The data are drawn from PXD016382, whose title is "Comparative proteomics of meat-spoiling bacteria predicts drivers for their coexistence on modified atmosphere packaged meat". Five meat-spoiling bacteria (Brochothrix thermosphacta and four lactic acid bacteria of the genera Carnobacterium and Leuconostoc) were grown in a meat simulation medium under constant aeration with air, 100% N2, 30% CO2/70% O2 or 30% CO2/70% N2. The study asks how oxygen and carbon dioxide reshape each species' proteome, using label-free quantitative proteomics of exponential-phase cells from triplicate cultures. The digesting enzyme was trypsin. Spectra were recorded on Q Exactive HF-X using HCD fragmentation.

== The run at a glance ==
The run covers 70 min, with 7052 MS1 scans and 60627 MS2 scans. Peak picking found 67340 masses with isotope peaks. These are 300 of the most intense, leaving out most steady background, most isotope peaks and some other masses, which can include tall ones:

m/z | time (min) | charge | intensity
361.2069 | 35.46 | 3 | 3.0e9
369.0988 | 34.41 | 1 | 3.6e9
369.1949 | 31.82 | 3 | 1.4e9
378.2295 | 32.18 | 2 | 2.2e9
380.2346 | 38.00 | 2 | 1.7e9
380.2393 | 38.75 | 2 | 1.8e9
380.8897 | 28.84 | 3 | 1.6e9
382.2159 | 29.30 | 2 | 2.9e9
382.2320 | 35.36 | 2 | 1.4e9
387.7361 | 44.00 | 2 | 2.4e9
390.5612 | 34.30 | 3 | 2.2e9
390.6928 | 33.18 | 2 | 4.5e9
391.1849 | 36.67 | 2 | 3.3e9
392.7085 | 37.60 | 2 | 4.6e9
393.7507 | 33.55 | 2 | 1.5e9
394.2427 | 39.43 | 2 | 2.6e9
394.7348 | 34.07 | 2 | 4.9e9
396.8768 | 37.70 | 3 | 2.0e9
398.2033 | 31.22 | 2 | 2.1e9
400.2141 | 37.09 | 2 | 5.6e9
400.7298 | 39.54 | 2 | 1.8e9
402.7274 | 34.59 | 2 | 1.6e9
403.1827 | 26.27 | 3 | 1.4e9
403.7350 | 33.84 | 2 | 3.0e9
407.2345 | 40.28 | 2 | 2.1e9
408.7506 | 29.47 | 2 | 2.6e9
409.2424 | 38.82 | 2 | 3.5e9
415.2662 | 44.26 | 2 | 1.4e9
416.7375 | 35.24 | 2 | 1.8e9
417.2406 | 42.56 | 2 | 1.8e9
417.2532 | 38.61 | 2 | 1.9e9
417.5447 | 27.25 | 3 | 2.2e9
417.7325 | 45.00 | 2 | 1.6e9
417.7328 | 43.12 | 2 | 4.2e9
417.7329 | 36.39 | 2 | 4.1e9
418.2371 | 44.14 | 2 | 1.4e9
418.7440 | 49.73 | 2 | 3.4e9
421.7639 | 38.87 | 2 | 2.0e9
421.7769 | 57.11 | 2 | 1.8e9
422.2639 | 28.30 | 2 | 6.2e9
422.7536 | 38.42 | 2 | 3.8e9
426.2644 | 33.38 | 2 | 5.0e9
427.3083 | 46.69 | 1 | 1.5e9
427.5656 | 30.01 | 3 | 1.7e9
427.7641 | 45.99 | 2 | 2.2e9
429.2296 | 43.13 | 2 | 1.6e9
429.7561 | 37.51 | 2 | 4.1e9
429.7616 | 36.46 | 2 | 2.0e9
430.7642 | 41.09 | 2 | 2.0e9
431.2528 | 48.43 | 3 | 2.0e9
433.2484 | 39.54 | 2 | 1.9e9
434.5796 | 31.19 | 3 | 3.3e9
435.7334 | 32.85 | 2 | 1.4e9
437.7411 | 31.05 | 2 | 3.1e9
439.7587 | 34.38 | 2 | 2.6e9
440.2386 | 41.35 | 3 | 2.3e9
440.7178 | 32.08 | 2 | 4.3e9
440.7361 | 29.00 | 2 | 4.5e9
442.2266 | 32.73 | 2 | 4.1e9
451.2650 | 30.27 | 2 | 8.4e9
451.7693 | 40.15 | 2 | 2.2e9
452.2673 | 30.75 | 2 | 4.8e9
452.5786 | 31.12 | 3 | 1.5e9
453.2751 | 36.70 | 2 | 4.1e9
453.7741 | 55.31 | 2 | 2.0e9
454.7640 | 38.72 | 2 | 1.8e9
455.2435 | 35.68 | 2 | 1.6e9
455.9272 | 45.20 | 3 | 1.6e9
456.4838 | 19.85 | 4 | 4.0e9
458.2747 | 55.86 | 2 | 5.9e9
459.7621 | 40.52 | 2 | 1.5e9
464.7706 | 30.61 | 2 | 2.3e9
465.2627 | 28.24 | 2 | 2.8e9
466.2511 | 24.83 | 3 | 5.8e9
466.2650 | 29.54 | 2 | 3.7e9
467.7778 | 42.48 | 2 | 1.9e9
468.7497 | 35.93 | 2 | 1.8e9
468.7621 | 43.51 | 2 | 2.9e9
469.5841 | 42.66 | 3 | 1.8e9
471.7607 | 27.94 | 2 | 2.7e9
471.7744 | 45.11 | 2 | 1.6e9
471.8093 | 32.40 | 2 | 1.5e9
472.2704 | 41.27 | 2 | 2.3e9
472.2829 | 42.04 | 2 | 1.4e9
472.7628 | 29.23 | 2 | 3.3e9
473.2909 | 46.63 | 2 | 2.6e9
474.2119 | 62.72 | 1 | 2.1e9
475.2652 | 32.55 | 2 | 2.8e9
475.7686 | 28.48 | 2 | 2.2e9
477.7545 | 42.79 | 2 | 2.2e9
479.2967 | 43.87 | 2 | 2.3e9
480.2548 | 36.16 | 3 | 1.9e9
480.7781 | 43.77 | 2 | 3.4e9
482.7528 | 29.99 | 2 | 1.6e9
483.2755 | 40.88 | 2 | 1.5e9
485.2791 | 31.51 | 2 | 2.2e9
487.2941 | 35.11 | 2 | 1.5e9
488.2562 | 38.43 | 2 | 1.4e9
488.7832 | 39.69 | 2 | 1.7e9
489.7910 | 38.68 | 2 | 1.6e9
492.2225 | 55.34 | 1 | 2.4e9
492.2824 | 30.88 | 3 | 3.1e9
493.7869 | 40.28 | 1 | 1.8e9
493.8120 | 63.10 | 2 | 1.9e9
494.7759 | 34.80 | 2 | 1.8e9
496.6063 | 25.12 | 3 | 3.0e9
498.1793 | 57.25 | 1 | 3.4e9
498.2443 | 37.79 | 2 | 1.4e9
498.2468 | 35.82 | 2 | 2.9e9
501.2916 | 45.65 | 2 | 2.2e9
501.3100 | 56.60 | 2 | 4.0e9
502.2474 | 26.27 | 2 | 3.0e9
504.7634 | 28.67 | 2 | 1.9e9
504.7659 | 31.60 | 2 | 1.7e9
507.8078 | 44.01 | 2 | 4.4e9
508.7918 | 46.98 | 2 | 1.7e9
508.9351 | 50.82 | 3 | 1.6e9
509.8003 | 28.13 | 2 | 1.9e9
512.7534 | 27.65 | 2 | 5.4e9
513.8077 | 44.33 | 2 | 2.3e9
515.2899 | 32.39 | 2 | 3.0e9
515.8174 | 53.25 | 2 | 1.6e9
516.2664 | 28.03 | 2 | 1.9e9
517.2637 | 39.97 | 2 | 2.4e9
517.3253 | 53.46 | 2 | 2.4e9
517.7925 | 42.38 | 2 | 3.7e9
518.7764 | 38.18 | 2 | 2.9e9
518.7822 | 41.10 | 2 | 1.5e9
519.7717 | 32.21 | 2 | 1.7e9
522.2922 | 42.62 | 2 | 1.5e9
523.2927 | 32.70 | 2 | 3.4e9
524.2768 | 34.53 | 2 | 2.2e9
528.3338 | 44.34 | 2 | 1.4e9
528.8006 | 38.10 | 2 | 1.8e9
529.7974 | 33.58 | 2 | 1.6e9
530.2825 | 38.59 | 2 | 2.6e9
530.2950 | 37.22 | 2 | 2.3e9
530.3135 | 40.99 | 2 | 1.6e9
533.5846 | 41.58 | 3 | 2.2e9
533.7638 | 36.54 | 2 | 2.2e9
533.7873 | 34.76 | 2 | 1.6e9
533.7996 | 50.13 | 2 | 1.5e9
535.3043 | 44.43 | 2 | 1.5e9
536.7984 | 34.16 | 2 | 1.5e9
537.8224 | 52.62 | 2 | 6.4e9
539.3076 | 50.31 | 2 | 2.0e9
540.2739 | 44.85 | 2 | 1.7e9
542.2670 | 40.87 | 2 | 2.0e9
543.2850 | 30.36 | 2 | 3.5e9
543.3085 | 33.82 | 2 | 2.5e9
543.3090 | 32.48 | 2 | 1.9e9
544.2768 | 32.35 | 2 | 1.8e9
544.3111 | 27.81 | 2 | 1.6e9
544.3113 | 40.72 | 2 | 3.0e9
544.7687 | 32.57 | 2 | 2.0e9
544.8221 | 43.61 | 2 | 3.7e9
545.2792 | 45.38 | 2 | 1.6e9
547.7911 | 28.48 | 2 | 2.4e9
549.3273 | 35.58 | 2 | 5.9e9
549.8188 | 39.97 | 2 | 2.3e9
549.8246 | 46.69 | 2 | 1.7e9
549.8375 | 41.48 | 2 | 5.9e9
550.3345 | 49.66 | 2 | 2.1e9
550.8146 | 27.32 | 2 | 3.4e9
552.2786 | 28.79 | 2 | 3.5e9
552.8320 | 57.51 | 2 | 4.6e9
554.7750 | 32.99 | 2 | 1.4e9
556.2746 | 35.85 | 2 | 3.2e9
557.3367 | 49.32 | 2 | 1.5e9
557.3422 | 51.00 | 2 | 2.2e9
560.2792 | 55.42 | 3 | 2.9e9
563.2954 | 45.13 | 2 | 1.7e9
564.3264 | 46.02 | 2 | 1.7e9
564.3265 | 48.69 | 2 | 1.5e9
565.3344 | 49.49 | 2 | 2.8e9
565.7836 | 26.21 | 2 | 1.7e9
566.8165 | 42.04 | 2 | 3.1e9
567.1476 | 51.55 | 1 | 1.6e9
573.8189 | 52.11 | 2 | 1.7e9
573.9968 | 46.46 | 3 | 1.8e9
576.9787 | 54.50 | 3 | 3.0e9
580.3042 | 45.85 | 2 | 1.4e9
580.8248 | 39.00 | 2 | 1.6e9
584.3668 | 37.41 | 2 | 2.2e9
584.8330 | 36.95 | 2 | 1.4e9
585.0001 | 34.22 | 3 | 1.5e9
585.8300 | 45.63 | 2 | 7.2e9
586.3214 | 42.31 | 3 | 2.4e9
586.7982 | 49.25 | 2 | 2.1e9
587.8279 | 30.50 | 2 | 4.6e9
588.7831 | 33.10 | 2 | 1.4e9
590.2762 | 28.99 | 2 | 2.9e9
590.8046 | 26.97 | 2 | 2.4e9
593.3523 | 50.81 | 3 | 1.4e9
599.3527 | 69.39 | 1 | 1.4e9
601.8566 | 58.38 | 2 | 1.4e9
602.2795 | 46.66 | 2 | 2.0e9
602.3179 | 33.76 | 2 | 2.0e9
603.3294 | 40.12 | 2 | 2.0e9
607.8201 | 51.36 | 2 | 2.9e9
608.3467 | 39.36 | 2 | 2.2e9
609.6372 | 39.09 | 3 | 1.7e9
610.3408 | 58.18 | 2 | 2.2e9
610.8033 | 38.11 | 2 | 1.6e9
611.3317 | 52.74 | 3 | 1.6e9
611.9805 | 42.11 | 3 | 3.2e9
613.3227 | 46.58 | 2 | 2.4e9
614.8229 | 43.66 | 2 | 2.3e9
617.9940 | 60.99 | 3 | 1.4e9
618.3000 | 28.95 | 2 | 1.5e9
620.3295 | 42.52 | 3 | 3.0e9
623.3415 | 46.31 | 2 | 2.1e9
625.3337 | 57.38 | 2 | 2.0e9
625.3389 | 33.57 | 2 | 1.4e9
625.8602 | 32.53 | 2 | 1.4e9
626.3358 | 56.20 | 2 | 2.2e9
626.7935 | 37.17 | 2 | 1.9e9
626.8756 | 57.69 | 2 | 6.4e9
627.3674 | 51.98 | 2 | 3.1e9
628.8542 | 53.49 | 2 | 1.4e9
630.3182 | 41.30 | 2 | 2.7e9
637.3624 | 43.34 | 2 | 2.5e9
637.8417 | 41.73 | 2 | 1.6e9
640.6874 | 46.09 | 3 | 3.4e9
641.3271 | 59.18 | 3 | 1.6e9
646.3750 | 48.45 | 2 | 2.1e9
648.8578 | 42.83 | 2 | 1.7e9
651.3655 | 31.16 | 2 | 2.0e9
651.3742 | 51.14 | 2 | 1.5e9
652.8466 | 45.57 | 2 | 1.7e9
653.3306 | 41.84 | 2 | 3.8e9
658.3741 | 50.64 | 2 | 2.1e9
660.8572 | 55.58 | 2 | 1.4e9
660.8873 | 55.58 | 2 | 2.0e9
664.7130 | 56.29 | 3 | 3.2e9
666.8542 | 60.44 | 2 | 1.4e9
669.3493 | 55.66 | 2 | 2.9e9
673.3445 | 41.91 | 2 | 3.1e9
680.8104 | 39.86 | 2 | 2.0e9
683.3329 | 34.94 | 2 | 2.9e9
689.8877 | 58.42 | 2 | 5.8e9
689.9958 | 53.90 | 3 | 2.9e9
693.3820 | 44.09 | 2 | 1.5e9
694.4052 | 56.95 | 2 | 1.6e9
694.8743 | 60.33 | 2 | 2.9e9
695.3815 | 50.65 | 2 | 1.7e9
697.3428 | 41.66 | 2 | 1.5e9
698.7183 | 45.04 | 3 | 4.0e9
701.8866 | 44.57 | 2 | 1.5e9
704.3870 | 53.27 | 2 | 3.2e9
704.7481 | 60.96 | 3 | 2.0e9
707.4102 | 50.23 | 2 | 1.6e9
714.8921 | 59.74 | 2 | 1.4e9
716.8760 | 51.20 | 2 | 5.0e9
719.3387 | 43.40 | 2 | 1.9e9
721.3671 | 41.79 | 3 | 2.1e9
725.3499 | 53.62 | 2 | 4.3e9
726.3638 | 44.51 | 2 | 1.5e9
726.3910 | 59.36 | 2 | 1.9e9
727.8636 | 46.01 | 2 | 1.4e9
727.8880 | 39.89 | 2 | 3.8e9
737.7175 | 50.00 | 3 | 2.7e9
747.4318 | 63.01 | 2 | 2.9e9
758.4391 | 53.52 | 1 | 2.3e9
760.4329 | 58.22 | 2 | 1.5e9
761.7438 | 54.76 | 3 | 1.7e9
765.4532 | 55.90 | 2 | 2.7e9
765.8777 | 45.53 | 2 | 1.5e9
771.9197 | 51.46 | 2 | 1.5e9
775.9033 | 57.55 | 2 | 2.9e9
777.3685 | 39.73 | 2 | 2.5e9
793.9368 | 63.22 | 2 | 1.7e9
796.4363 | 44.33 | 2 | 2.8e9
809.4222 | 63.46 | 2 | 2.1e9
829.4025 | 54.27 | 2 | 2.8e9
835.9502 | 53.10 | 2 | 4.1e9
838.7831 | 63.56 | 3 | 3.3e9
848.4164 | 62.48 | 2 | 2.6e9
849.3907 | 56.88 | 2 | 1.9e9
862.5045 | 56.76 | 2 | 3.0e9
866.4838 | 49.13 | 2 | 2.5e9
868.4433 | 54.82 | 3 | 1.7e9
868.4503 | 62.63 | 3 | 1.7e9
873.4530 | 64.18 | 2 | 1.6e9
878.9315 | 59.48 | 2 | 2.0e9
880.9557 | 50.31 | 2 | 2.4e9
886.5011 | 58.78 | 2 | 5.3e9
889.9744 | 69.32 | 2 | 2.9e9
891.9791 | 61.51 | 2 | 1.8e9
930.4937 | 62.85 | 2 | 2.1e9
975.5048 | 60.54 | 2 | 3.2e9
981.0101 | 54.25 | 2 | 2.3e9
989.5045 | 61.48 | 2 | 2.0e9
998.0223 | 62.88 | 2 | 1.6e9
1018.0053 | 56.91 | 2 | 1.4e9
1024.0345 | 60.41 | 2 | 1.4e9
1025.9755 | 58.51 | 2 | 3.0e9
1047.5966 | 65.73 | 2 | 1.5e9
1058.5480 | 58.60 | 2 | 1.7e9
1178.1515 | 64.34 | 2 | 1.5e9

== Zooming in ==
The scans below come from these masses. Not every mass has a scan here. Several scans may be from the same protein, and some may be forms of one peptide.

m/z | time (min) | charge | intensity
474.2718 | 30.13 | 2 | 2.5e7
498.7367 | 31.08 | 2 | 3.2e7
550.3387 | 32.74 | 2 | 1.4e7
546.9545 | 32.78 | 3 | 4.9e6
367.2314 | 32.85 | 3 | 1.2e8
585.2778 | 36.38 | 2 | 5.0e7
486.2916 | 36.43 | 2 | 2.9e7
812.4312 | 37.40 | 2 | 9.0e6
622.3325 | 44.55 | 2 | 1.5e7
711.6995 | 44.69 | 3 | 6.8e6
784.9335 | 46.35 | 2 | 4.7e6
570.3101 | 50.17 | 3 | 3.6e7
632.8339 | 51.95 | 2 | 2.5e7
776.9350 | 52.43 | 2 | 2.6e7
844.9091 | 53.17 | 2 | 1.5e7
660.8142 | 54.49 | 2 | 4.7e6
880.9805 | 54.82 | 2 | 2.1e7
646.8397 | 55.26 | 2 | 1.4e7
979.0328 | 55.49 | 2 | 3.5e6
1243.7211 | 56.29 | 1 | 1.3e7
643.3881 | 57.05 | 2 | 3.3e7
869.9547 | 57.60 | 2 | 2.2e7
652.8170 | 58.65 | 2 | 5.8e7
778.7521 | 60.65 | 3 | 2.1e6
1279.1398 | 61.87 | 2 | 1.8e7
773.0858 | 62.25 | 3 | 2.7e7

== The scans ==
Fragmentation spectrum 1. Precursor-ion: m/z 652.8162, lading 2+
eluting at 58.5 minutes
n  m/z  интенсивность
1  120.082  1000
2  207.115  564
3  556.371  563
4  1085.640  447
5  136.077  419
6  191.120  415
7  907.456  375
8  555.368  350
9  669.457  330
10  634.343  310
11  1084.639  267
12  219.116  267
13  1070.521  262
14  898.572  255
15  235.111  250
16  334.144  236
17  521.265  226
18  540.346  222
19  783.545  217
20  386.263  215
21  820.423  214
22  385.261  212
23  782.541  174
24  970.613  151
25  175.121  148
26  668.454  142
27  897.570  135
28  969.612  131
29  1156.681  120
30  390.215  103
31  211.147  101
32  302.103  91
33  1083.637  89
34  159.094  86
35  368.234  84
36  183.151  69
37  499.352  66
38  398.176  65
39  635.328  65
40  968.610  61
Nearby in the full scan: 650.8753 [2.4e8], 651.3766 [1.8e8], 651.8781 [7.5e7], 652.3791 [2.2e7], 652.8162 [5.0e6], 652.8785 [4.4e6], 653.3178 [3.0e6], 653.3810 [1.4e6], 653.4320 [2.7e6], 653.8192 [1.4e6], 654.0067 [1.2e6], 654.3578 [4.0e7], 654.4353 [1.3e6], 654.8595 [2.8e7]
Ions assigned:
mz,ion
175.121,y_1
390.215,y_3
634.343,y_5
820.423,y_6
907.456,y_7
1070.521,y_8
235.111,b_2
398.176,b_3
207.115,a_2
120.082,immonium F
136.077,immonium Y
159.094,immonium W
Shortlist:
#1 SFYSWLMTNR (confident, 99%)
Protein: UPF0346 protein KII88_06215 (KII88_06215, A0AB35FZN5)

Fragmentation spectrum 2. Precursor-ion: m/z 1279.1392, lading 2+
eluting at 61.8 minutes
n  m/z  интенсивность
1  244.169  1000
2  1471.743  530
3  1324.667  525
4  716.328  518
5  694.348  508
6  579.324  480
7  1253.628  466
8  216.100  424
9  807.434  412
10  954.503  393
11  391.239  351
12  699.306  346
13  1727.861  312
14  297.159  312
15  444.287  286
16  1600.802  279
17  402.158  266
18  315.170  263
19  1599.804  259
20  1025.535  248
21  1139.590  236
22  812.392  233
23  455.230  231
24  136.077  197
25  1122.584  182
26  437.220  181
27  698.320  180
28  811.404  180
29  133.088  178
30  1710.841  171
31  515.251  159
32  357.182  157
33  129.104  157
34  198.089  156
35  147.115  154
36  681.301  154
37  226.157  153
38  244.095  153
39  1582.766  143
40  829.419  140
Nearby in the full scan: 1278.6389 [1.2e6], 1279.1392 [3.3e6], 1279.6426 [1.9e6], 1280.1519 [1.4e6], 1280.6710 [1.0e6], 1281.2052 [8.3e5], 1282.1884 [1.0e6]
Ions assigned:
mz,ion
147.115,y_1
244.169,y_2
391.239,y_3
579.324,y_5
694.348,y_6
807.434,y_7
954.503,y_8
1025.535,y_9
1139.590,y_10
1253.628,y_11
1324.667,y_12
1471.743,y_13
1599.804,y_14
1727.861,y_15
216.100,b_2
315.170,b_3
716.328,b_7
829.419,b_8
129.104,y_1-H2O
226.157,y_2-H2O
1582.766,y_14-NH3
1710.841,y_15-NH3
198.089,b_2-H2O
297.159,b_3-H2O
455.230,b_5-H2O
698.320,b_7-H2O
699.306,b_7-NH3
811.404,b_8-H2O
812.392,b_8-NH3
244.095,int(NE)
357.182,int(NEI)
1600.802,y_14 isotope
Shortlist:
#1 NTVSANEIQQFANNAFLDSTFPK isolated at M+1 (confident, 99%)
Protein: UPF0346 protein KII88_06215 (KII88_06215, A0AB35FZN5)

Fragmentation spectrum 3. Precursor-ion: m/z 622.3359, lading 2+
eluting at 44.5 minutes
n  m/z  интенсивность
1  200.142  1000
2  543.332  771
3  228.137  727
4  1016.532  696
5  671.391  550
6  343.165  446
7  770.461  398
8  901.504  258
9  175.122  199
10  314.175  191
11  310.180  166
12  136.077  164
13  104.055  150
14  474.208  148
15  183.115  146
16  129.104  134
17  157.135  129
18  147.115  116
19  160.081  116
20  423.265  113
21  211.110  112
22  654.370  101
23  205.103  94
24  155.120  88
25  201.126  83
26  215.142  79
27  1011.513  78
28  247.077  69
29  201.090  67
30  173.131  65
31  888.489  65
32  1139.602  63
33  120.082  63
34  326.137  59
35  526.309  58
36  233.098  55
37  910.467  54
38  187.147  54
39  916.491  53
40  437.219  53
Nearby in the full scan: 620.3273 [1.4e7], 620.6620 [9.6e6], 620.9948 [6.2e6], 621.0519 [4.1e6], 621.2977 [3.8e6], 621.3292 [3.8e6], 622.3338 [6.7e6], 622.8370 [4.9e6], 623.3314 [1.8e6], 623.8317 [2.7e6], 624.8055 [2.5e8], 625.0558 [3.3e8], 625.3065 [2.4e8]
Ions assigned:
mz,ion
175.122,y_1
543.332,y_5
671.391,y_6
770.461,y_7
901.504,y_8
1016.532,y_9
228.137,b_2
343.165,b_3
474.208,b_4
526.309,y_5-NH3
654.370,y_6-NH3
211.110,b_2-NH3
326.137,b_3-NH3
200.142,a_2
247.077,int(DM)
104.055,immonium M
Shortlist:
#1 NLDMVQPSAIR (confident, 99%)
Protein: Aminotransferase (KII88_07365, A0AB35G112)

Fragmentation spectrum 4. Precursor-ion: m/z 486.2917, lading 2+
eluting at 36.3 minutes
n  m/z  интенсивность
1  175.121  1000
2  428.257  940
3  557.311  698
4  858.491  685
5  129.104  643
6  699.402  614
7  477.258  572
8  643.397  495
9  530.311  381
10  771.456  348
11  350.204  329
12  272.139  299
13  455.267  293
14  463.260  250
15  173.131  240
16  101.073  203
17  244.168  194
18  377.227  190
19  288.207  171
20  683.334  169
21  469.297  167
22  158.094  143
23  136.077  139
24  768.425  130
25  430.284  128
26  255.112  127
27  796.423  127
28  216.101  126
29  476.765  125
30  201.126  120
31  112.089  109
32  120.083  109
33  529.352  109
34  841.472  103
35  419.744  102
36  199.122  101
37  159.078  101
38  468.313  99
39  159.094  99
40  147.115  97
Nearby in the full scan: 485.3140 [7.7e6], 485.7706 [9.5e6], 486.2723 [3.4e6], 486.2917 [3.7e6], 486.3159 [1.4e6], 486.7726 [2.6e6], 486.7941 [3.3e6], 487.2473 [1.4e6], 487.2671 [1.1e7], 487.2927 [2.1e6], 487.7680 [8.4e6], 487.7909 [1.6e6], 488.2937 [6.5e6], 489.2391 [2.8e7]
Ions assigned:
mz,ion
175.121,y_1
288.207,y_2
530.311,y_4
643.397,y_5
771.456,y_6
858.491,y_7
201.126,b_2
158.094,y_1-NH3
173.131,a_2
101.073,immonium Q
112.089,immonium R-NH3
Shortlist:
#1 ISQLNQLR (tentative, 50%)
#2 LSQLNQLR (tentative, 50%)
Protein: Bacteriocin immunity protein (KII88_04685, A0AB35FZW3)

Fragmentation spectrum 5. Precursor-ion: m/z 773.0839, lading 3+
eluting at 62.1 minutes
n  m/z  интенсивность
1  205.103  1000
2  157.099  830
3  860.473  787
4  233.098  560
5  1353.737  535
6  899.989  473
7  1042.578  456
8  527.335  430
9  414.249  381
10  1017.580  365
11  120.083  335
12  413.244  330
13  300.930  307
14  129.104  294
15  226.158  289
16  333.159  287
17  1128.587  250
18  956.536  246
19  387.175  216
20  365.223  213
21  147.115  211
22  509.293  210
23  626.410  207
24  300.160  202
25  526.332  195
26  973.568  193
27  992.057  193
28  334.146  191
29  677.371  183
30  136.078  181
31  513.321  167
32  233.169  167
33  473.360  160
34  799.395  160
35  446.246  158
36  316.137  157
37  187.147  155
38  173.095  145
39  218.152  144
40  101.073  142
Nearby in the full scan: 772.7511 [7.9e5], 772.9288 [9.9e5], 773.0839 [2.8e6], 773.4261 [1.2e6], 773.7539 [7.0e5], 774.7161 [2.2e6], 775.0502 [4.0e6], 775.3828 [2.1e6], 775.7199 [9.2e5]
Ions assigned:
mz,ion
147.115,y_1
218.152,y_2
365.223,y_3
1128.587,y_10
1353.737,y_12
677.371,y_12 2+
899.989,y_16 2+
956.536,y_17 2+
992.057,y_18 2+
1042.578,y_19 2+
233.098,b_2
334.146,b_3
129.104,y_1-H2O
316.137,b_3-H2O
387.175,b_4-H2O
205.103,a_2
173.095,int(TA)
226.158,int(PK)
333.159,int(GFQ)
446.246,int(LGFQ)
101.073,immonium Q
120.083,immonium F
136.078,immonium Y
Shortlist:
#1 TMTALGFQIPKPDGAFYIFAK isolated at M+1 (fairly confident, 90%)
Protein: Aminotransferase (KII88_07365, A0AB35G112)

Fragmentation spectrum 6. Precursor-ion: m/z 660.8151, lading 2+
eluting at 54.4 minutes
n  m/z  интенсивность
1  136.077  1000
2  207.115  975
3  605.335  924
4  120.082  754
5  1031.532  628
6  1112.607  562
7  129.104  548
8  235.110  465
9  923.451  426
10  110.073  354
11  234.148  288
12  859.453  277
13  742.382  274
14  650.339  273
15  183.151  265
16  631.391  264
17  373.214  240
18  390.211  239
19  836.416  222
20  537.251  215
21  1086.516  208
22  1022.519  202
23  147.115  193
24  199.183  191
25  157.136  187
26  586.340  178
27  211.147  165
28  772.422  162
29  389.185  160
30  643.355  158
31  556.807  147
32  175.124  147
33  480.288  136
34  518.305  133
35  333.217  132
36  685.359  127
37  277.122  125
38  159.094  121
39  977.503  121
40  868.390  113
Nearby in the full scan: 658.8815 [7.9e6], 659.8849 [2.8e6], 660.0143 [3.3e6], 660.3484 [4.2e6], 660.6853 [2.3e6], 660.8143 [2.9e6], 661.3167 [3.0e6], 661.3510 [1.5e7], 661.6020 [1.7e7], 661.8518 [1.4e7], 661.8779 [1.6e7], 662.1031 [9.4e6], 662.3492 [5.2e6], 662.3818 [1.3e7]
Compared with scan 1, this peptide measures about 16.00 Da heavier. The peaks in common include that scan's b_2 and y_3. Moved by the same mass: scan 1's y_5 to 650.339, y_6 to 836.416, y_7 to 923.451, y_8 to 1086.516.
Ions assigned:
mz,ion
390.211,y_3
537.251,y_4
650.339,y_5
836.416,y_6
923.451,y_7
1086.516,y_8
235.110,b_2
586.340,y_5-CH4SO
772.422,y_6-CH4SO
859.453,y_7-CH4SO
1022.519,y_8-CH4SO
207.115,a_2
120.082,immonium F
136.077,immonium Y
159.094,immonium W
Shortlist:
#1 SFYSWLM(+15.99)TNR (confident, 99%)
Protein: UPF0346 protein KII88_06215 (KII88_06215, A0AB35FZN5)

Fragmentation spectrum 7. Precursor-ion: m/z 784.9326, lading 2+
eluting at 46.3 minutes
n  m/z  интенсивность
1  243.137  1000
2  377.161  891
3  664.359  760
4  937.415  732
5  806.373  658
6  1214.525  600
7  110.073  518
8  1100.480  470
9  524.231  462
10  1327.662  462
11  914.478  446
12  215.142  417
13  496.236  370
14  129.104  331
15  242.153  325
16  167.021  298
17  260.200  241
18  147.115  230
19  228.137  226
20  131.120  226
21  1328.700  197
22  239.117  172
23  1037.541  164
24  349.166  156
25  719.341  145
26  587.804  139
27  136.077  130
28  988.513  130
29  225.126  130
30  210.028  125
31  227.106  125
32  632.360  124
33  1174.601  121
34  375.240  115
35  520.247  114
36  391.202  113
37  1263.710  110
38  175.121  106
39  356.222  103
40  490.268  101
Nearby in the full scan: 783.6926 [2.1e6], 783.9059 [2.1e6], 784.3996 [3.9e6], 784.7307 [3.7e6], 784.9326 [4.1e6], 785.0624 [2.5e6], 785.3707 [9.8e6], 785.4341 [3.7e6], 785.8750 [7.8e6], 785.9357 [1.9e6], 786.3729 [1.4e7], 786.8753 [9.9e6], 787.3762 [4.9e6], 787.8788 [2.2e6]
Ions assigned:
mz,ion
147.115,y_1
260.200,y_2
664.359,y_12 2+
242.153,b_2
129.104,y_1-H2O
225.126,b_2-NH3
Shortlist:
#1 LQPENDAM(+15.99)APIILK (tentative, 60%)
#2 anything else (tentative, 40%)
Protein: LexA repressor (lexA, A0ABS7V534), if the peptide is right

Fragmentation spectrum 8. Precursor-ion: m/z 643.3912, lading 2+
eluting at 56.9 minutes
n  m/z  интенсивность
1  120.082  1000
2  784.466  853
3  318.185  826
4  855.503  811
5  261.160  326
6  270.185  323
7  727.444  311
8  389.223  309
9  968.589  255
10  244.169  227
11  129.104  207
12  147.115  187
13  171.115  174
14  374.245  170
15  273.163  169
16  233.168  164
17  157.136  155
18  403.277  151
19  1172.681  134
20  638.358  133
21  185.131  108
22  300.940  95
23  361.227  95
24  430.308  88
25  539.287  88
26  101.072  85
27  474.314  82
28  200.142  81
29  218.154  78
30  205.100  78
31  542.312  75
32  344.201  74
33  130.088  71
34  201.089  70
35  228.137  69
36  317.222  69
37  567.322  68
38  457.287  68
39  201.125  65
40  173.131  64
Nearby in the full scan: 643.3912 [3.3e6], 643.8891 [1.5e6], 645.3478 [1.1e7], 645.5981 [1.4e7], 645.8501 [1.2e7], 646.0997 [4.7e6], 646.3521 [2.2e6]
Ions assigned:
mz,ion
147.115,y_1
218.154,y_2
317.222,y_3
430.308,y_4
727.444,y_7
784.466,y_8
855.503,y_9
968.589,y_10
1172.681,y_12
171.115,b_2
318.185,b_3
129.104,y_1-H2O
130.088,y_1-NH3
200.142,y_2-H2O
201.125,y_2-NH3
157.136,int(LA-CO)
185.131,int(LA)
201.089,int(AE)
205.100,int(GF)
389.223,int(GFLA)
120.082,immonium F
Shortlist:
#1 IGFLAGPAELVAK (fairly confident, 90%)
Protein: Aminotransferase (KII88_07365, A0AB35G112)

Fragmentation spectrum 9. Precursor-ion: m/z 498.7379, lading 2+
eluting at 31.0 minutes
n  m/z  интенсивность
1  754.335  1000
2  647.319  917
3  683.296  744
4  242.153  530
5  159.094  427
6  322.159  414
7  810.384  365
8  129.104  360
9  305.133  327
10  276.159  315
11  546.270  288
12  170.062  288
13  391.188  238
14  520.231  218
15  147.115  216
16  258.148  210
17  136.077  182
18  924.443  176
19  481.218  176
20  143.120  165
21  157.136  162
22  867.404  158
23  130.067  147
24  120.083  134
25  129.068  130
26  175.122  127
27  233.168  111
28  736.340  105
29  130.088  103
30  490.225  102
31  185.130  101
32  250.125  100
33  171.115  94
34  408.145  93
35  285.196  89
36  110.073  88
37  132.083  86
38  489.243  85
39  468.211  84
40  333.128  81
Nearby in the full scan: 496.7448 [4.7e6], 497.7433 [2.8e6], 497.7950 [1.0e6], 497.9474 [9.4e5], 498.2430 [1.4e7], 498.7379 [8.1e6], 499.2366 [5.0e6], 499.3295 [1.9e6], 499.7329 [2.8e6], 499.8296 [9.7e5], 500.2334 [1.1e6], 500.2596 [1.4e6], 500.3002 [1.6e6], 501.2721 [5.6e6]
Ions assigned:
mz,ion
175.122,y_1
489.243,y_4
546.270,y_5
647.319,y_6
810.384,y_7
322.159,a_2
490.225,precursor-NH3 2+
136.077,immonium Y
159.094,immonium W
Shortlist:
#1 WYTGGQER (confident, 99%)
Protein: Bacteriocin immunity protein (KII88_04685, A0AB35FZW3)
Likely also present: AGLAYEDEK [z=2] - b_2 129.068, y_1 147.115, b_3 242.153, y_2 276.159, y_3 391.188, y_4 520.231, y_5 683.296, y_6 754.335, y_8 924.443

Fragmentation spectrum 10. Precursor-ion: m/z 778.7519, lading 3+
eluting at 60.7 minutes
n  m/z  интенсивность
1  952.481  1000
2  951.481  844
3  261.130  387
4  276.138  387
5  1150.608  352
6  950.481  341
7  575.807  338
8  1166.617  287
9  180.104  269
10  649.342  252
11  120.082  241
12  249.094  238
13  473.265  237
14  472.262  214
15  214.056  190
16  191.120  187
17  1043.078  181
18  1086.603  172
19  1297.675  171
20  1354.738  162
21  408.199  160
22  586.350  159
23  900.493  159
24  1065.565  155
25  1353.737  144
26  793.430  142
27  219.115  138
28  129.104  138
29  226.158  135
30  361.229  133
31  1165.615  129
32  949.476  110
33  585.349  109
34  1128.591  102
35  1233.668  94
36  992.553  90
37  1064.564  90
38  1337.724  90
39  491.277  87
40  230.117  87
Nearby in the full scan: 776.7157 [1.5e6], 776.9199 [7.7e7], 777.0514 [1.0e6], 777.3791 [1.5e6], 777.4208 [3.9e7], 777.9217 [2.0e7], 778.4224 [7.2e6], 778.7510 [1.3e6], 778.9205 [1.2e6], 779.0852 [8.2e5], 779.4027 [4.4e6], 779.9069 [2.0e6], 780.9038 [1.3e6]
Ions assigned:
mz,ion
1128.591,y_10
1353.737,y_12
249.094,b_2
129.104,y_1-H2O
120.082,immonium F
1354.738,y_12 isotope
Shortlist:
#1 TM(+15.99)TALGFQIPKPDGAFYIFAK isolated at M+2 (doubtful, 25%)
#2 anything else (leaning, 75%)
Protein: Aminotransferase (KII88_07365, A0AB35G112), if the peptide is right

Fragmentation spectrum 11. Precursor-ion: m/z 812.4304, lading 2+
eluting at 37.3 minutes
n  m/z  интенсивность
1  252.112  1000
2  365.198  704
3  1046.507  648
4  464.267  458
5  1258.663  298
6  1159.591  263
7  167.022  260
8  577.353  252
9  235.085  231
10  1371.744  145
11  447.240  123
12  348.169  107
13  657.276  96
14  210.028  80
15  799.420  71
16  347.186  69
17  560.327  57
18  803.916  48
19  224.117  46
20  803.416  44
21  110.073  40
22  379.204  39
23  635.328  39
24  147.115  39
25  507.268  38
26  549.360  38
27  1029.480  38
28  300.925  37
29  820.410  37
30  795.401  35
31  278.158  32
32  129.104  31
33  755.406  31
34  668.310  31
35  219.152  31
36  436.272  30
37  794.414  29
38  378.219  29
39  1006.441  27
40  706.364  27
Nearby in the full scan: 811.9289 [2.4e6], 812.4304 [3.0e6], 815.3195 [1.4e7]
Ions assigned:
mz,ion
147.115,y_1
278.158,y_2
379.204,y_3
507.268,y_4
635.328,y_5
706.364,y_6
820.410,y_7
1046.507,y_9
1159.591,y_10
1258.663,y_11
1371.744,y_12
252.112,b_2
365.198,b_3
464.267,b_4
577.353,b_5
129.104,y_1-H2O
1029.480,y_9-NH3
235.085,b_2-NH3
347.186,b_3-H2O
348.169,b_3-NH3
447.240,b_4-NH3
560.327,b_5-NH3
224.117,a_2
436.272,a_4
549.360,a_5
803.416,precursor-NH3 2+
668.310,int(PENAQQ)
110.073,immonium H
803.916,precursor-NH3 2+ isotope
Shortlist:
#1 NHIVLPENAQQTMK isolated at M+1 (confident, 99%)
Protein: Bacteriocin immunity protein (KII88_04685, A0AB35FZW3)

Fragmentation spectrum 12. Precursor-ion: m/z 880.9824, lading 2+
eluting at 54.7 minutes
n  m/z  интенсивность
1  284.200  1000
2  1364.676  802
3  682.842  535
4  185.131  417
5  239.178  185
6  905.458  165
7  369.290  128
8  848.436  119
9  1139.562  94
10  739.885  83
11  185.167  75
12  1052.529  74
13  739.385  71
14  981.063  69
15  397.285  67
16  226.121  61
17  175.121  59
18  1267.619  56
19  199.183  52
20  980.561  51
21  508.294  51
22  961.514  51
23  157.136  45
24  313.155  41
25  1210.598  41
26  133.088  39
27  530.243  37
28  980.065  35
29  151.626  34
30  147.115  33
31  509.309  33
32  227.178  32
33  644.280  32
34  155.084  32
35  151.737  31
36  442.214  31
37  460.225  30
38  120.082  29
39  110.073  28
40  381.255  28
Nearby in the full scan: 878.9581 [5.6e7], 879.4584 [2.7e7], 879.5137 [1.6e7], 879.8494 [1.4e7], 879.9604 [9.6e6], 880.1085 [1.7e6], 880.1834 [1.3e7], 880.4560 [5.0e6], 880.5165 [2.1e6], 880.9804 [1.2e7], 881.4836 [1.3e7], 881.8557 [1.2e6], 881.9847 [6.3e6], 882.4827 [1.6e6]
Ions assigned:
mz,ion
175.121,y_1
508.294,y_4
848.436,y_8
905.458,y_9
1052.529,y_10
1139.562,y_11
1210.598,y_12
1267.619,y_13
1364.676,y_14
682.842,y_14 2+
739.385,y_15 2+
185.131,b_2
284.200,b_3
397.285,b_4
157.136,a_2
369.290,a_4
155.084,int(PG)
226.121,int(PGA)
313.155,int(PGAS)
381.255,int(AVIP)
460.225,int(PGASF)
120.082,immonium F
739.885,y_15 2+ isotope
Shortlist:
#1 LAVIPGASFGPGGEGYIR (confident, 99%)
Protein: Aminotransferase (KII88_07365, A0AB35G112)

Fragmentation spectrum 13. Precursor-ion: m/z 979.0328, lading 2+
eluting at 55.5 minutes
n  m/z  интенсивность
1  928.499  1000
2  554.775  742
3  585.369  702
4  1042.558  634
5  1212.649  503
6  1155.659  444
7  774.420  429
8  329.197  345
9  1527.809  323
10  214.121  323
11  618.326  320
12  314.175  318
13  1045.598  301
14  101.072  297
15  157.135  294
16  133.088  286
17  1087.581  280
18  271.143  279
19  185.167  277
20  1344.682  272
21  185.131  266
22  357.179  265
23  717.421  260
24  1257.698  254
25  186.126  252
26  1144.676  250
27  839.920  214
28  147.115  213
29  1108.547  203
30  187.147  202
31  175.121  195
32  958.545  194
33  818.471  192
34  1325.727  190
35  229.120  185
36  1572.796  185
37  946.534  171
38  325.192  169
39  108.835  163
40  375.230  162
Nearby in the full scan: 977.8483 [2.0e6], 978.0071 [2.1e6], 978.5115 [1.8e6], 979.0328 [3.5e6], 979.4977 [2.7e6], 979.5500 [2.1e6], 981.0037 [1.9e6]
Ions assigned:
mz,ion
175.121,y_1
329.197,y_3
618.326,y_6
774.420,y_8
958.545,y_10
1087.581,y_11
1257.698,y_13
185.131,b_2
314.175,b_3
1527.809,b_16
157.135,a_2
Shortlist:
#1 AIEVTDAGLEALGVSTTPGR (confident, 99%)
Protein: LexA repressor (lexA, A0ABS7V534)
Likely also present: DLQLEDVVVQTPVATTTK [z=2] - y_1 147.115, b_2 229.120, b_3 357.179, y_7 717.421, y_8 818.471, y_9 946.534, y_10 1045.598, y_11 1144.676

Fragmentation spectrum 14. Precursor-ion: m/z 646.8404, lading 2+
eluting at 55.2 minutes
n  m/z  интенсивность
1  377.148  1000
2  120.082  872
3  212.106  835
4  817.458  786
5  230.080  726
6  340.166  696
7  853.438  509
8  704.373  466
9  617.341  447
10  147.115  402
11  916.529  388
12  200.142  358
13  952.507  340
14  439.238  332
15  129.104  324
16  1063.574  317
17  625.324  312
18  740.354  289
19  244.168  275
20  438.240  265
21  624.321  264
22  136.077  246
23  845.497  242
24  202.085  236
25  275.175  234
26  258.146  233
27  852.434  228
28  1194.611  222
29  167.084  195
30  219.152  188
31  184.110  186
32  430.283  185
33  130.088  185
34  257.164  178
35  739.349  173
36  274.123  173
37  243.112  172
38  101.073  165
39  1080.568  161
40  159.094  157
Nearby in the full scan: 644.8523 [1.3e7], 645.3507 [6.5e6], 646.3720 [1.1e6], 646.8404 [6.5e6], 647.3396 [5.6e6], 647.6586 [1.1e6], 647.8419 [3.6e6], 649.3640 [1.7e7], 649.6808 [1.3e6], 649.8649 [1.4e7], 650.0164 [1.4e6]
Ions assigned:
mz,ion
147.115,y_1
617.341,y_5
704.373,y_6
817.458,y_7
916.529,y_8
230.080,b_2
377.148,b_3
129.104,y_1-H2O
130.088,y_1-NH3
202.085,a_2
120.082,immonium F
Shortlist:
#1 NDFVLSPEMLK (confident, 99%)
Protein: Aminotransferase (KII88_07365, A0AB35G112)

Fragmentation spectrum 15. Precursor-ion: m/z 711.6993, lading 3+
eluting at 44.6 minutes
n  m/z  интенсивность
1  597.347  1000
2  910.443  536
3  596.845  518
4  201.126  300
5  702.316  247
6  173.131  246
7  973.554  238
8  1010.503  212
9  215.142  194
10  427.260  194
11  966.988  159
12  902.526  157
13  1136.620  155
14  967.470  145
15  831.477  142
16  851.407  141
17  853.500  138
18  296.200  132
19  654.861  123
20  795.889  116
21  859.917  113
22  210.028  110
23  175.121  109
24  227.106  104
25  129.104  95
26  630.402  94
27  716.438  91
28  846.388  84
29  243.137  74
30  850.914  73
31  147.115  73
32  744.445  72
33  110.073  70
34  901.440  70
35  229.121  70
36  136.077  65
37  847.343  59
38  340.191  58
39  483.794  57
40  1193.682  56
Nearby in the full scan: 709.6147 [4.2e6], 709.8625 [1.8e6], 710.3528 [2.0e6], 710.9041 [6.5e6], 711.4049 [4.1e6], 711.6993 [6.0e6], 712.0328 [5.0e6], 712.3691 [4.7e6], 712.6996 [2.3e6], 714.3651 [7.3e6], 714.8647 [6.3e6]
Ions assigned:
mz,ion
175.121,y_1
630.402,y_6
744.445,y_7
831.477,y_8
973.554,y_10
1136.620,y_11
795.889,y_15 2+
859.917,y_16 2+
910.443,y_17 2+
966.988,y_18 2+
1010.503,y_19 2+
201.126,b_2
850.914,y_16-H2O 2+
851.407,y_16-NH3 2+
901.440,y_17-H2O 2+
296.200,b_3-H2O
173.131,a_2
215.142,int(IT)
110.073,immonium H
136.077,immonium Y
Shortlist:
#1 LSITQDDSHYAASNGTLALR (confident, 99%)
Protein: Aminotransferase (KII88_07365, A0AB35G112)

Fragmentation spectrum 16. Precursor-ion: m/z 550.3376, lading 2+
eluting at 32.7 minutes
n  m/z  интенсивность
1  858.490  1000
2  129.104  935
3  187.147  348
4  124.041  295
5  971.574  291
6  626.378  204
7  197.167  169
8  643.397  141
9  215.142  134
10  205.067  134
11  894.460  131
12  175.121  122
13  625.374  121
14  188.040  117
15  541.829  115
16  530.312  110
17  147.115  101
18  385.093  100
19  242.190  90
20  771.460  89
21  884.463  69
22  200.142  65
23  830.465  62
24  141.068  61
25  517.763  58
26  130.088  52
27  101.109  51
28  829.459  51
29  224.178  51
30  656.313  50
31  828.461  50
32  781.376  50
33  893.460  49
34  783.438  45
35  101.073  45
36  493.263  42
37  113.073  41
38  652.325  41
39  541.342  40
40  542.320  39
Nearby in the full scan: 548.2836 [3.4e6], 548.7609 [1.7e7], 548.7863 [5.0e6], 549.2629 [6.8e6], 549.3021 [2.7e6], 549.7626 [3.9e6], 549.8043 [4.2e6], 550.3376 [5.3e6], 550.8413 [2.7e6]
Ions assigned:
mz,ion
175.121,y_1
530.312,y_4
643.397,y_5
771.460,y_6
858.490,y_7
971.574,y_8
242.190,b_2
224.178,b_2-H2O
101.109,a_1
541.829,precursor-NH3 2+
101.073,immonium Q
Shortlist:
#1 KISQLNQLR (tentative, 50%)
#2 KLSQLNQLR (tentative, 50%)
Protein: Bacteriocin immunity protein (KII88_04685, A0AB35FZW3)

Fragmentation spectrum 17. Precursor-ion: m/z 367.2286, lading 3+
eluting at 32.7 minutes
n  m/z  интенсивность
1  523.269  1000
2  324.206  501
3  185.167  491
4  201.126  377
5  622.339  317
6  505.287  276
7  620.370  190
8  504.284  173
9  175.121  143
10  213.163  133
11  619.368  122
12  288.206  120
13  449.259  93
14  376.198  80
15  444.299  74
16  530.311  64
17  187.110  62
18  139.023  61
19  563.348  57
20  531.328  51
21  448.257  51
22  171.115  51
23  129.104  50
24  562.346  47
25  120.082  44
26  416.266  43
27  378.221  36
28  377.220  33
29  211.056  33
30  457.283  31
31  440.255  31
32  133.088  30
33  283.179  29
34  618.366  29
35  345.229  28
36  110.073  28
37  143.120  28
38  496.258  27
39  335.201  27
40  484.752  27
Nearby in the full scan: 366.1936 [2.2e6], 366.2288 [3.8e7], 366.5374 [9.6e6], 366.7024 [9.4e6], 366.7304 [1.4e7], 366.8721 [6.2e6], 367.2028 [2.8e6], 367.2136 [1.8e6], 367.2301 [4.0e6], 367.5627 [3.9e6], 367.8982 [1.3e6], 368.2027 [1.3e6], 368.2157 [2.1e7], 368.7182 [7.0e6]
Ions assigned:
mz,ion
175.121,y_1
288.206,y_2
416.266,y_3
530.311,y_4
457.283,b_4
440.255,b_4-NH3
Shortlist:
#1 KISQLNQLR (tentative, 45%)
#2 KLSQLNQLR (tentative, 45%)
Protein: Bacteriocin immunity protein (KII88_04685, A0AB35FZW3)

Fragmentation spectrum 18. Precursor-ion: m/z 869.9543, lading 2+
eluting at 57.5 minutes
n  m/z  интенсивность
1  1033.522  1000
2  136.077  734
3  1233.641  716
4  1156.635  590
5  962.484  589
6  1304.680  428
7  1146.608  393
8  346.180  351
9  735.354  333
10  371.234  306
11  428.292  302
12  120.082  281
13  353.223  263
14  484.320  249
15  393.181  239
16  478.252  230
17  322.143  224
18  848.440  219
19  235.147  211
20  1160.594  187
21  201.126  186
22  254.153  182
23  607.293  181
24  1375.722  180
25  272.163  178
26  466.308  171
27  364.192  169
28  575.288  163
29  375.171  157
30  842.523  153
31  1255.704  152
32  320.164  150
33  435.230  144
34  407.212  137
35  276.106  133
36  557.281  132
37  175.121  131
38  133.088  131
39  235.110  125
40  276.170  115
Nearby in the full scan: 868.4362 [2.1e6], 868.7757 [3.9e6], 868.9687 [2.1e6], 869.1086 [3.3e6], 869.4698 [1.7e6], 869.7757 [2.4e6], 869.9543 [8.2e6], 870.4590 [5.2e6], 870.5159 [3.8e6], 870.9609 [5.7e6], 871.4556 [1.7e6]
Ions assigned:
mz,ion
175.121,y_1
276.170,y_2
407.212,y_3
478.252,y_4
607.293,y_5
735.354,y_6
848.440,y_7
962.484,y_8
1033.522,y_9
1146.608,y_10
1233.641,y_11
1304.680,y_12
1375.722,y_13
201.126,b_2
364.192,b_3
435.230,b_4
346.180,b_3-H2O
575.288,b_6-H2O
235.110,int(YA)
254.153,int(ASL-H2O)
272.163,int(ASL)
322.143,int(SYA)
393.181,int(SYAA)
136.077,immonium Y
Shortlist:
#1 LSYAASLANLQEAMTR (confident, 99%)
Protein: Aminotransferase (KII88_07365, A0AB35G112)

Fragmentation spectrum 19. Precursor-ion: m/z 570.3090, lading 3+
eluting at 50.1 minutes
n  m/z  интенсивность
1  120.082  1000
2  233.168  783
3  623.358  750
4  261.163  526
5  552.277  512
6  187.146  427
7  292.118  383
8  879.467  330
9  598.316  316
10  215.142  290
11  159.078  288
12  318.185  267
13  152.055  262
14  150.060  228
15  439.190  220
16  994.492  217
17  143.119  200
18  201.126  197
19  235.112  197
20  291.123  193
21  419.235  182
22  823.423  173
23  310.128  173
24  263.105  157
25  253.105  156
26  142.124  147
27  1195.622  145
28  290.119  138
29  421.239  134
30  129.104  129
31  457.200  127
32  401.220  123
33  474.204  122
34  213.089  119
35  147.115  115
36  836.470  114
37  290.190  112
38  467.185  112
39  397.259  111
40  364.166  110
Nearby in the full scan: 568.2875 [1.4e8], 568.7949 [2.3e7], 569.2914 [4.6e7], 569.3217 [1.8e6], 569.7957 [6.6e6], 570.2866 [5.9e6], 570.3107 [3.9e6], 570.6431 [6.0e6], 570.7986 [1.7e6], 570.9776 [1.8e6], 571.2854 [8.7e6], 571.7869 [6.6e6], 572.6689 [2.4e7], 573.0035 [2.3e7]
Ions assigned:
mz,ion
147.115,y_1
397.259,y_3
623.358,y_5
836.470,y_7
1195.622,y_10
598.316,y_10 2+
215.142,b_2
129.104,y_1-H2O
187.146,a_2
364.166,int(PEH)
474.204,int(PDFN)
120.082,immonium F
Shortlist:
#1 LTLGEPDFNVPEHIK (fairly confident, 90%)
Protein: Aminotransferase (KII88_07365, A0AB35G112)

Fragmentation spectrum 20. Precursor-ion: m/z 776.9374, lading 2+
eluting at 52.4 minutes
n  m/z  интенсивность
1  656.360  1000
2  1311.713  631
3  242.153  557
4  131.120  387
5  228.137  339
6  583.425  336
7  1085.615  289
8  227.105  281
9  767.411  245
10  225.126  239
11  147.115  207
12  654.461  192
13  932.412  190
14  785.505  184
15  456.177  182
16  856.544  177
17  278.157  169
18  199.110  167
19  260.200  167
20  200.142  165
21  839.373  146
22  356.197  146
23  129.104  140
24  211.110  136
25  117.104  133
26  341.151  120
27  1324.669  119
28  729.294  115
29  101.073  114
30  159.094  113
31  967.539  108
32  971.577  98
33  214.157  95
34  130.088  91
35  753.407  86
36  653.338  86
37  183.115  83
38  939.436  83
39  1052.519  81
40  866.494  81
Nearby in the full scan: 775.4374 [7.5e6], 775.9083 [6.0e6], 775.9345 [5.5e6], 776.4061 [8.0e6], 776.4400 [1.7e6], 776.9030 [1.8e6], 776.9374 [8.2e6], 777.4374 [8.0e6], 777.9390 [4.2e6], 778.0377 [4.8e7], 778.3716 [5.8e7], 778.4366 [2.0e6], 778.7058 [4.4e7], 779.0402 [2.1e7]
Ions assigned:
mz,ion
147.115,y_1
260.200,y_2
583.425,y_5
654.461,y_6
785.505,y_7
856.544,y_8
971.577,y_9
1085.615,y_10
1311.713,y_12
656.360,y_12 2+
242.153,b_2
129.104,y_1-H2O
130.088,y_1-NH3
225.126,b_2-NH3
214.157,a_2
199.110,int(PE-CO)
227.105,int(PE)
341.151,int(PEN)
456.177,int(PEND)
101.073,immonium Q
Shortlist:
#1 LQPENDAMAPIILK (confident, 99%)
Protein: LexA repressor (lexA, A0ABS7V534)

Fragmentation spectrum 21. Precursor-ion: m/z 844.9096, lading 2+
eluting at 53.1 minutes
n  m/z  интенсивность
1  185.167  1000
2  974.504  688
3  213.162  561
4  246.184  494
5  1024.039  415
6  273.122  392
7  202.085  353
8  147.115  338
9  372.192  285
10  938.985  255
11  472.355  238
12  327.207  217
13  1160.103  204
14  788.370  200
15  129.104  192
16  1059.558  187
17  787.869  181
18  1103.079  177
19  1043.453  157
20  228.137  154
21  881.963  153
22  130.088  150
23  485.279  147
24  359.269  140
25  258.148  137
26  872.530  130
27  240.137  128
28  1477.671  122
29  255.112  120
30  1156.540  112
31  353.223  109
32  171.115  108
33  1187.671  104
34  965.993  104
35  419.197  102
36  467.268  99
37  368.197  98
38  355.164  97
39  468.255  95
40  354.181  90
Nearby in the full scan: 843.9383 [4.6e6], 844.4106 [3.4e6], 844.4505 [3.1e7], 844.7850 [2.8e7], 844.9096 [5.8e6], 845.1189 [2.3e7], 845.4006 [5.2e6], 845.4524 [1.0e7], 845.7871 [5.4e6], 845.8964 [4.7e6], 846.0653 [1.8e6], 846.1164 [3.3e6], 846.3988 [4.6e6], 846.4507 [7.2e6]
Ions assigned:
mz,ion
1043.453,y_8
1156.540,y_9
1477.671,y_12
787.869,y_13 2+
788.370,y_13 2+ isotope
Shortlist:
#1 IPTGYIQDDFEFSR isolated at M+1 (tentative, 55%)
#2 anything else (tentative, 45%)
Protein: Aminotransferase (KII88_07365, A0AB35G112), if the peptide is right

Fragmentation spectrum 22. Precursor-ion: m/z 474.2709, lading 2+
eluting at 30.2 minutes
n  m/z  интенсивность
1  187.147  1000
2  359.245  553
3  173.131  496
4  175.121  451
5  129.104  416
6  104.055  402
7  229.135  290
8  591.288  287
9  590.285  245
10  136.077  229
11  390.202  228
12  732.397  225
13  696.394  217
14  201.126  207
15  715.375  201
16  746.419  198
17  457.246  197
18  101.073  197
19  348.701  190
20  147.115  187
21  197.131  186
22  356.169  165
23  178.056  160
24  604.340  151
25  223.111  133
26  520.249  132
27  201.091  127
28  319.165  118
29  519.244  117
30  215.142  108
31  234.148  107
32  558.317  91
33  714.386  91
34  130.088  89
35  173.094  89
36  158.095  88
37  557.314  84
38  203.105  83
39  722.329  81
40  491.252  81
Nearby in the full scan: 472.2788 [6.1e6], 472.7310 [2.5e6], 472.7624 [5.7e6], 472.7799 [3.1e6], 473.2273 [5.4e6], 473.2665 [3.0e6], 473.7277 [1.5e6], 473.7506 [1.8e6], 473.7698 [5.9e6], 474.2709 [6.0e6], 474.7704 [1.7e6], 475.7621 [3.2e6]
Ions assigned:
mz,ion
147.115,y_1
234.148,y_2
491.252,y_4
604.340,y_5
732.397,y_6
215.142,b_2
129.104,y_1-H2O
130.088,y_1-NH3
714.386,y_6-H2O
715.375,y_6-NH3
197.131,b_2-H2O
187.147,a_2
101.073,immonium Q
Shortlist:
#1 TIQIQESK isolated at M+1 (confident, 99%)
Protein: LexA repressor (lexA, A0ABS7V534)

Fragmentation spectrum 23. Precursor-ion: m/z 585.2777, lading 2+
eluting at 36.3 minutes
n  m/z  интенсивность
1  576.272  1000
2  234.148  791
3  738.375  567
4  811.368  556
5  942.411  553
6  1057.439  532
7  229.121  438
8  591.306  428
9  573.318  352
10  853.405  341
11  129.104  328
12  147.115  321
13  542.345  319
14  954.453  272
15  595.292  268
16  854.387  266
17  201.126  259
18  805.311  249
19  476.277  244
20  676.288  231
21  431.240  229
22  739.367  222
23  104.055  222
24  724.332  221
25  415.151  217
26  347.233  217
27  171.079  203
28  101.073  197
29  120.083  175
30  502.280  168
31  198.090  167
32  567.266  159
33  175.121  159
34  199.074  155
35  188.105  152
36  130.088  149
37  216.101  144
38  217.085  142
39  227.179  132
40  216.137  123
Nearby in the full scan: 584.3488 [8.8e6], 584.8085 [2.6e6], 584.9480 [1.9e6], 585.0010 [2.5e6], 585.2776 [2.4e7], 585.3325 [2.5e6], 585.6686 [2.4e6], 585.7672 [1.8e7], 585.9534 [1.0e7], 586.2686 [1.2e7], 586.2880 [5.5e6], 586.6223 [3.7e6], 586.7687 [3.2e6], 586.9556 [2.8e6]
Ions assigned:
mz,ion
147.115,y_1
234.148,y_2
347.233,y_3
476.277,y_4
591.306,y_5
738.375,y_6
853.405,y_7
954.453,y_8
216.101,b_2
129.104,y_1-H2O
130.088,y_1-NH3
216.137,y_2-H2O
198.090,b_2-H2O
199.074,b_2-NH3
415.151,b_4-NH3
805.311,b_7-H2O
101.073,a_1
188.105,a_2
576.272,precursor-H2O 2+
201.126,int(IS)
217.085,int(TD)
120.083,immonium F
Shortlist:
#1 QSTDFDEISK (confident, 99%)
Protein: UPF0346 protein KII88_06215 (KII88_06215, A0AB35FZN5)

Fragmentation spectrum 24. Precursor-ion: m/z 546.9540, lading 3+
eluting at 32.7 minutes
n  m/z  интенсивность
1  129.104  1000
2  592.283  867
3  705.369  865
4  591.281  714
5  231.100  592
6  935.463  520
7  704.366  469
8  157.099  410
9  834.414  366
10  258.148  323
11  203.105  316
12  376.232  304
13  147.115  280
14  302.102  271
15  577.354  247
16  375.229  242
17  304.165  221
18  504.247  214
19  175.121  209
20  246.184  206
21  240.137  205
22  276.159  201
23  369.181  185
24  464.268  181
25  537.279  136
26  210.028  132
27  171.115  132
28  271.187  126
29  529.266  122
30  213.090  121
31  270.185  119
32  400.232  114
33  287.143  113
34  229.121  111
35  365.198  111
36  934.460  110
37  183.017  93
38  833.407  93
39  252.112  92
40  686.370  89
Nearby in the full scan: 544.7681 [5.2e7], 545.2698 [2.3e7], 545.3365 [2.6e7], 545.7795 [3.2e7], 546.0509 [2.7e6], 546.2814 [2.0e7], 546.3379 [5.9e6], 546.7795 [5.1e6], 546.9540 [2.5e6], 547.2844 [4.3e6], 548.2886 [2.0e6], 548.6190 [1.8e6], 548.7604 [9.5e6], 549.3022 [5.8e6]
Ions assigned:
mz,ion
147.115,y_1
252.112,b_2
365.198,b_3
464.268,b_4
577.354,b_5
129.104,y_1-H2O
Shortlist:
#1 NHIVLPENAQQTM(+15.99)K (fairly confident, 90%)
Protein: Bacteriocin immunity protein (KII88_04685, A0AB35FZW3)
Likely also present: GVTELSAEER [z=2] - b_2 157.099, y_1 175.121, b_3 258.148, y_2 304.165, y_4 504.247, y_5 591.281, y_6 704.366, y_7 833.407, y_8 934.460

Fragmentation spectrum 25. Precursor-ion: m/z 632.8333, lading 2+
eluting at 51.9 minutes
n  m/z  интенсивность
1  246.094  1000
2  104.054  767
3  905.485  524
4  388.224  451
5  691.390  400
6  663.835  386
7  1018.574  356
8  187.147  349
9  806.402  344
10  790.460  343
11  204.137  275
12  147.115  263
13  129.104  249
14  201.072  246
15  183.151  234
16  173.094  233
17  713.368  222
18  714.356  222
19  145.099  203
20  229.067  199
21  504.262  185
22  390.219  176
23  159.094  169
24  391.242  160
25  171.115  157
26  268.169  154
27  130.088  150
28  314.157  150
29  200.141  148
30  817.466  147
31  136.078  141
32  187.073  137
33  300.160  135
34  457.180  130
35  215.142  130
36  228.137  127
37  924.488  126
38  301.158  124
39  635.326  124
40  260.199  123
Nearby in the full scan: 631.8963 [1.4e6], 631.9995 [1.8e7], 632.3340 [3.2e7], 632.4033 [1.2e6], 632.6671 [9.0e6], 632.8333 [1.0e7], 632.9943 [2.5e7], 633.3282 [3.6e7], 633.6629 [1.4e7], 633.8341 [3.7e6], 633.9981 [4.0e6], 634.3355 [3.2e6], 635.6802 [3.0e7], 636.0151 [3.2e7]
Ions assigned:
mz,ion
147.115,y_1
260.199,y_2
391.242,y_3
691.390,y_6
790.460,y_7
905.485,y_8
1018.574,y_9
246.094,b_2
129.104,y_1-H2O
130.088,y_1-NH3
229.067,b_2-NH3
457.180,b_4-NH3
200.141,int(NL-CO)
228.137,int(NL)
104.054,immonium M
Shortlist:
#1 MNLDVSNVMIK isolated at M+1 (confident, 99%)
Protein: Bacteriocin immunity protein (KII88_04685, A0AB35FZW3)

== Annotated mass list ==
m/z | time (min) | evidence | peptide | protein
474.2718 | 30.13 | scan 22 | TIQIQESK isolated at M+1 | lexA
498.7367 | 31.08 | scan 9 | WYTGGQER | Bacteriocin immunity protein (A0AB35FZW3)
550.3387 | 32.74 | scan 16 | KISQLNQLR (I or L uncertain) | Bacteriocin immunity protein (A0AB35FZW3)
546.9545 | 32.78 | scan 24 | NHIVLPENAQQTM(+15.99)K | Bacteriocin immunity protein (A0AB35FZW3)
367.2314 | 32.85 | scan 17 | KISQLNQLR (I or L uncertain) | Bacteriocin immunity protein (A0AB35FZW3)
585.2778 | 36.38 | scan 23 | QSTDFDEISK | UPF0346 protein KII88_06215 (A0AB35FZN5)
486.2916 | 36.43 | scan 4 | ISQLNQLR (I or L uncertain) | Bacteriocin immunity protein (A0AB35FZW3)
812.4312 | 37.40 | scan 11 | NHIVLPENAQQTMK isolated at M+1 | Bacteriocin immunity protein (A0AB35FZW3)
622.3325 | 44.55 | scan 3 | NLDMVQPSAIR | Aminotransferase (A0AB35G112)
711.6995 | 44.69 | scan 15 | LSITQDDSHYAASNGTLALR | Aminotransferase (A0AB35G112)
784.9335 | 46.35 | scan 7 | LQPENDAM(+15.99)APIILK (uncertain) | lexA, if the peptide is right
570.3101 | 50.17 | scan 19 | LTLGEPDFNVPEHIK | Aminotransferase (A0AB35G112)
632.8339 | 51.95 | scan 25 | MNLDVSNVMIK isolated at M+1 | Bacteriocin immunity protein (A0AB35FZW3)
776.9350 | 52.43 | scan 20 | LQPENDAMAPIILK | lexA
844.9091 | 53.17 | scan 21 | IPTGYIQDDFEFSR isolated at M+1 (uncertain) | Aminotransferase (A0AB35G112), if the peptide is right
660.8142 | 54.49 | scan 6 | SFYSWLM(+15.99)TNR | UPF0346 protein KII88_06215 (A0AB35FZN5)
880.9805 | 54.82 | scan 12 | LAVIPGASFGPGGEGYIR | Aminotransferase (A0AB35G112)
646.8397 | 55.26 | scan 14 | NDFVLSPEMLK | Aminotransferase (A0AB35G112)
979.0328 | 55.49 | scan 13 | AIEVTDAGLEALGVSTTPGR | lexA
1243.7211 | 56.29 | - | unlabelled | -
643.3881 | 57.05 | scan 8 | IGFLAGPAELVAK | Aminotransferase (A0AB35G112)
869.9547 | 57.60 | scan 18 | LSYAASLANLQEAMTR | Aminotransferase (A0AB35G112)
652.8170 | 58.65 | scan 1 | SFYSWLMTNR | UPF0346 protein KII88_06215 (A0AB35FZN5)
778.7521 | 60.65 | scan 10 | TM(+15.99)TALGFQIPKPDGAFYIFAK isolated at M+2 (only a guess) | Aminotransferase (A0AB35G112), if the peptide is right
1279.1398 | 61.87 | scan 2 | NTVSANEIQQFANNAFLDSTFPK isolated at M+1 | UPF0346 protein KII88_06215 (A0AB35FZN5)
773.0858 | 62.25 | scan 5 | TMTALGFQIPKPDGAFYIFAK isolated at M+1 | Aminotransferase (A0AB35G112)

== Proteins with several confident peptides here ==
- Scans 1, 2, 6 and 23: 3 peptides of UPF0346 protein KII88_06215 (KII88_06215, A0AB35FZN5). These scans cover residues 7-49 of its 76 residues.
- Scans 3, 5, 8, 12, 14, 15, 18 and 19: 8 peptides of Aminotransferase (KII88_07365, A0AB35G112). These scans cover residues 15-25, 40-54, 59-78, 152-162, 250-262, 312-332 and 354-387 of its 398 residues. Scans 10 and 21 may belong here too.
- Scans 4, 9, 11, 16, 17, 24 and 25: 5 peptides of Bacteriocin immunity protein (KII88_04685, A0AB35FZW3). These scans cover residues 6-13 and 61-94 of its 97 residues.
- Scans 13, 20 and 22: 3 peptides of LexA repressor (lexA, A0ABS7V534). These scans cover residues 2-9, 69-88 and 183-196 of its 213 residues. Scan 7 may belong here too.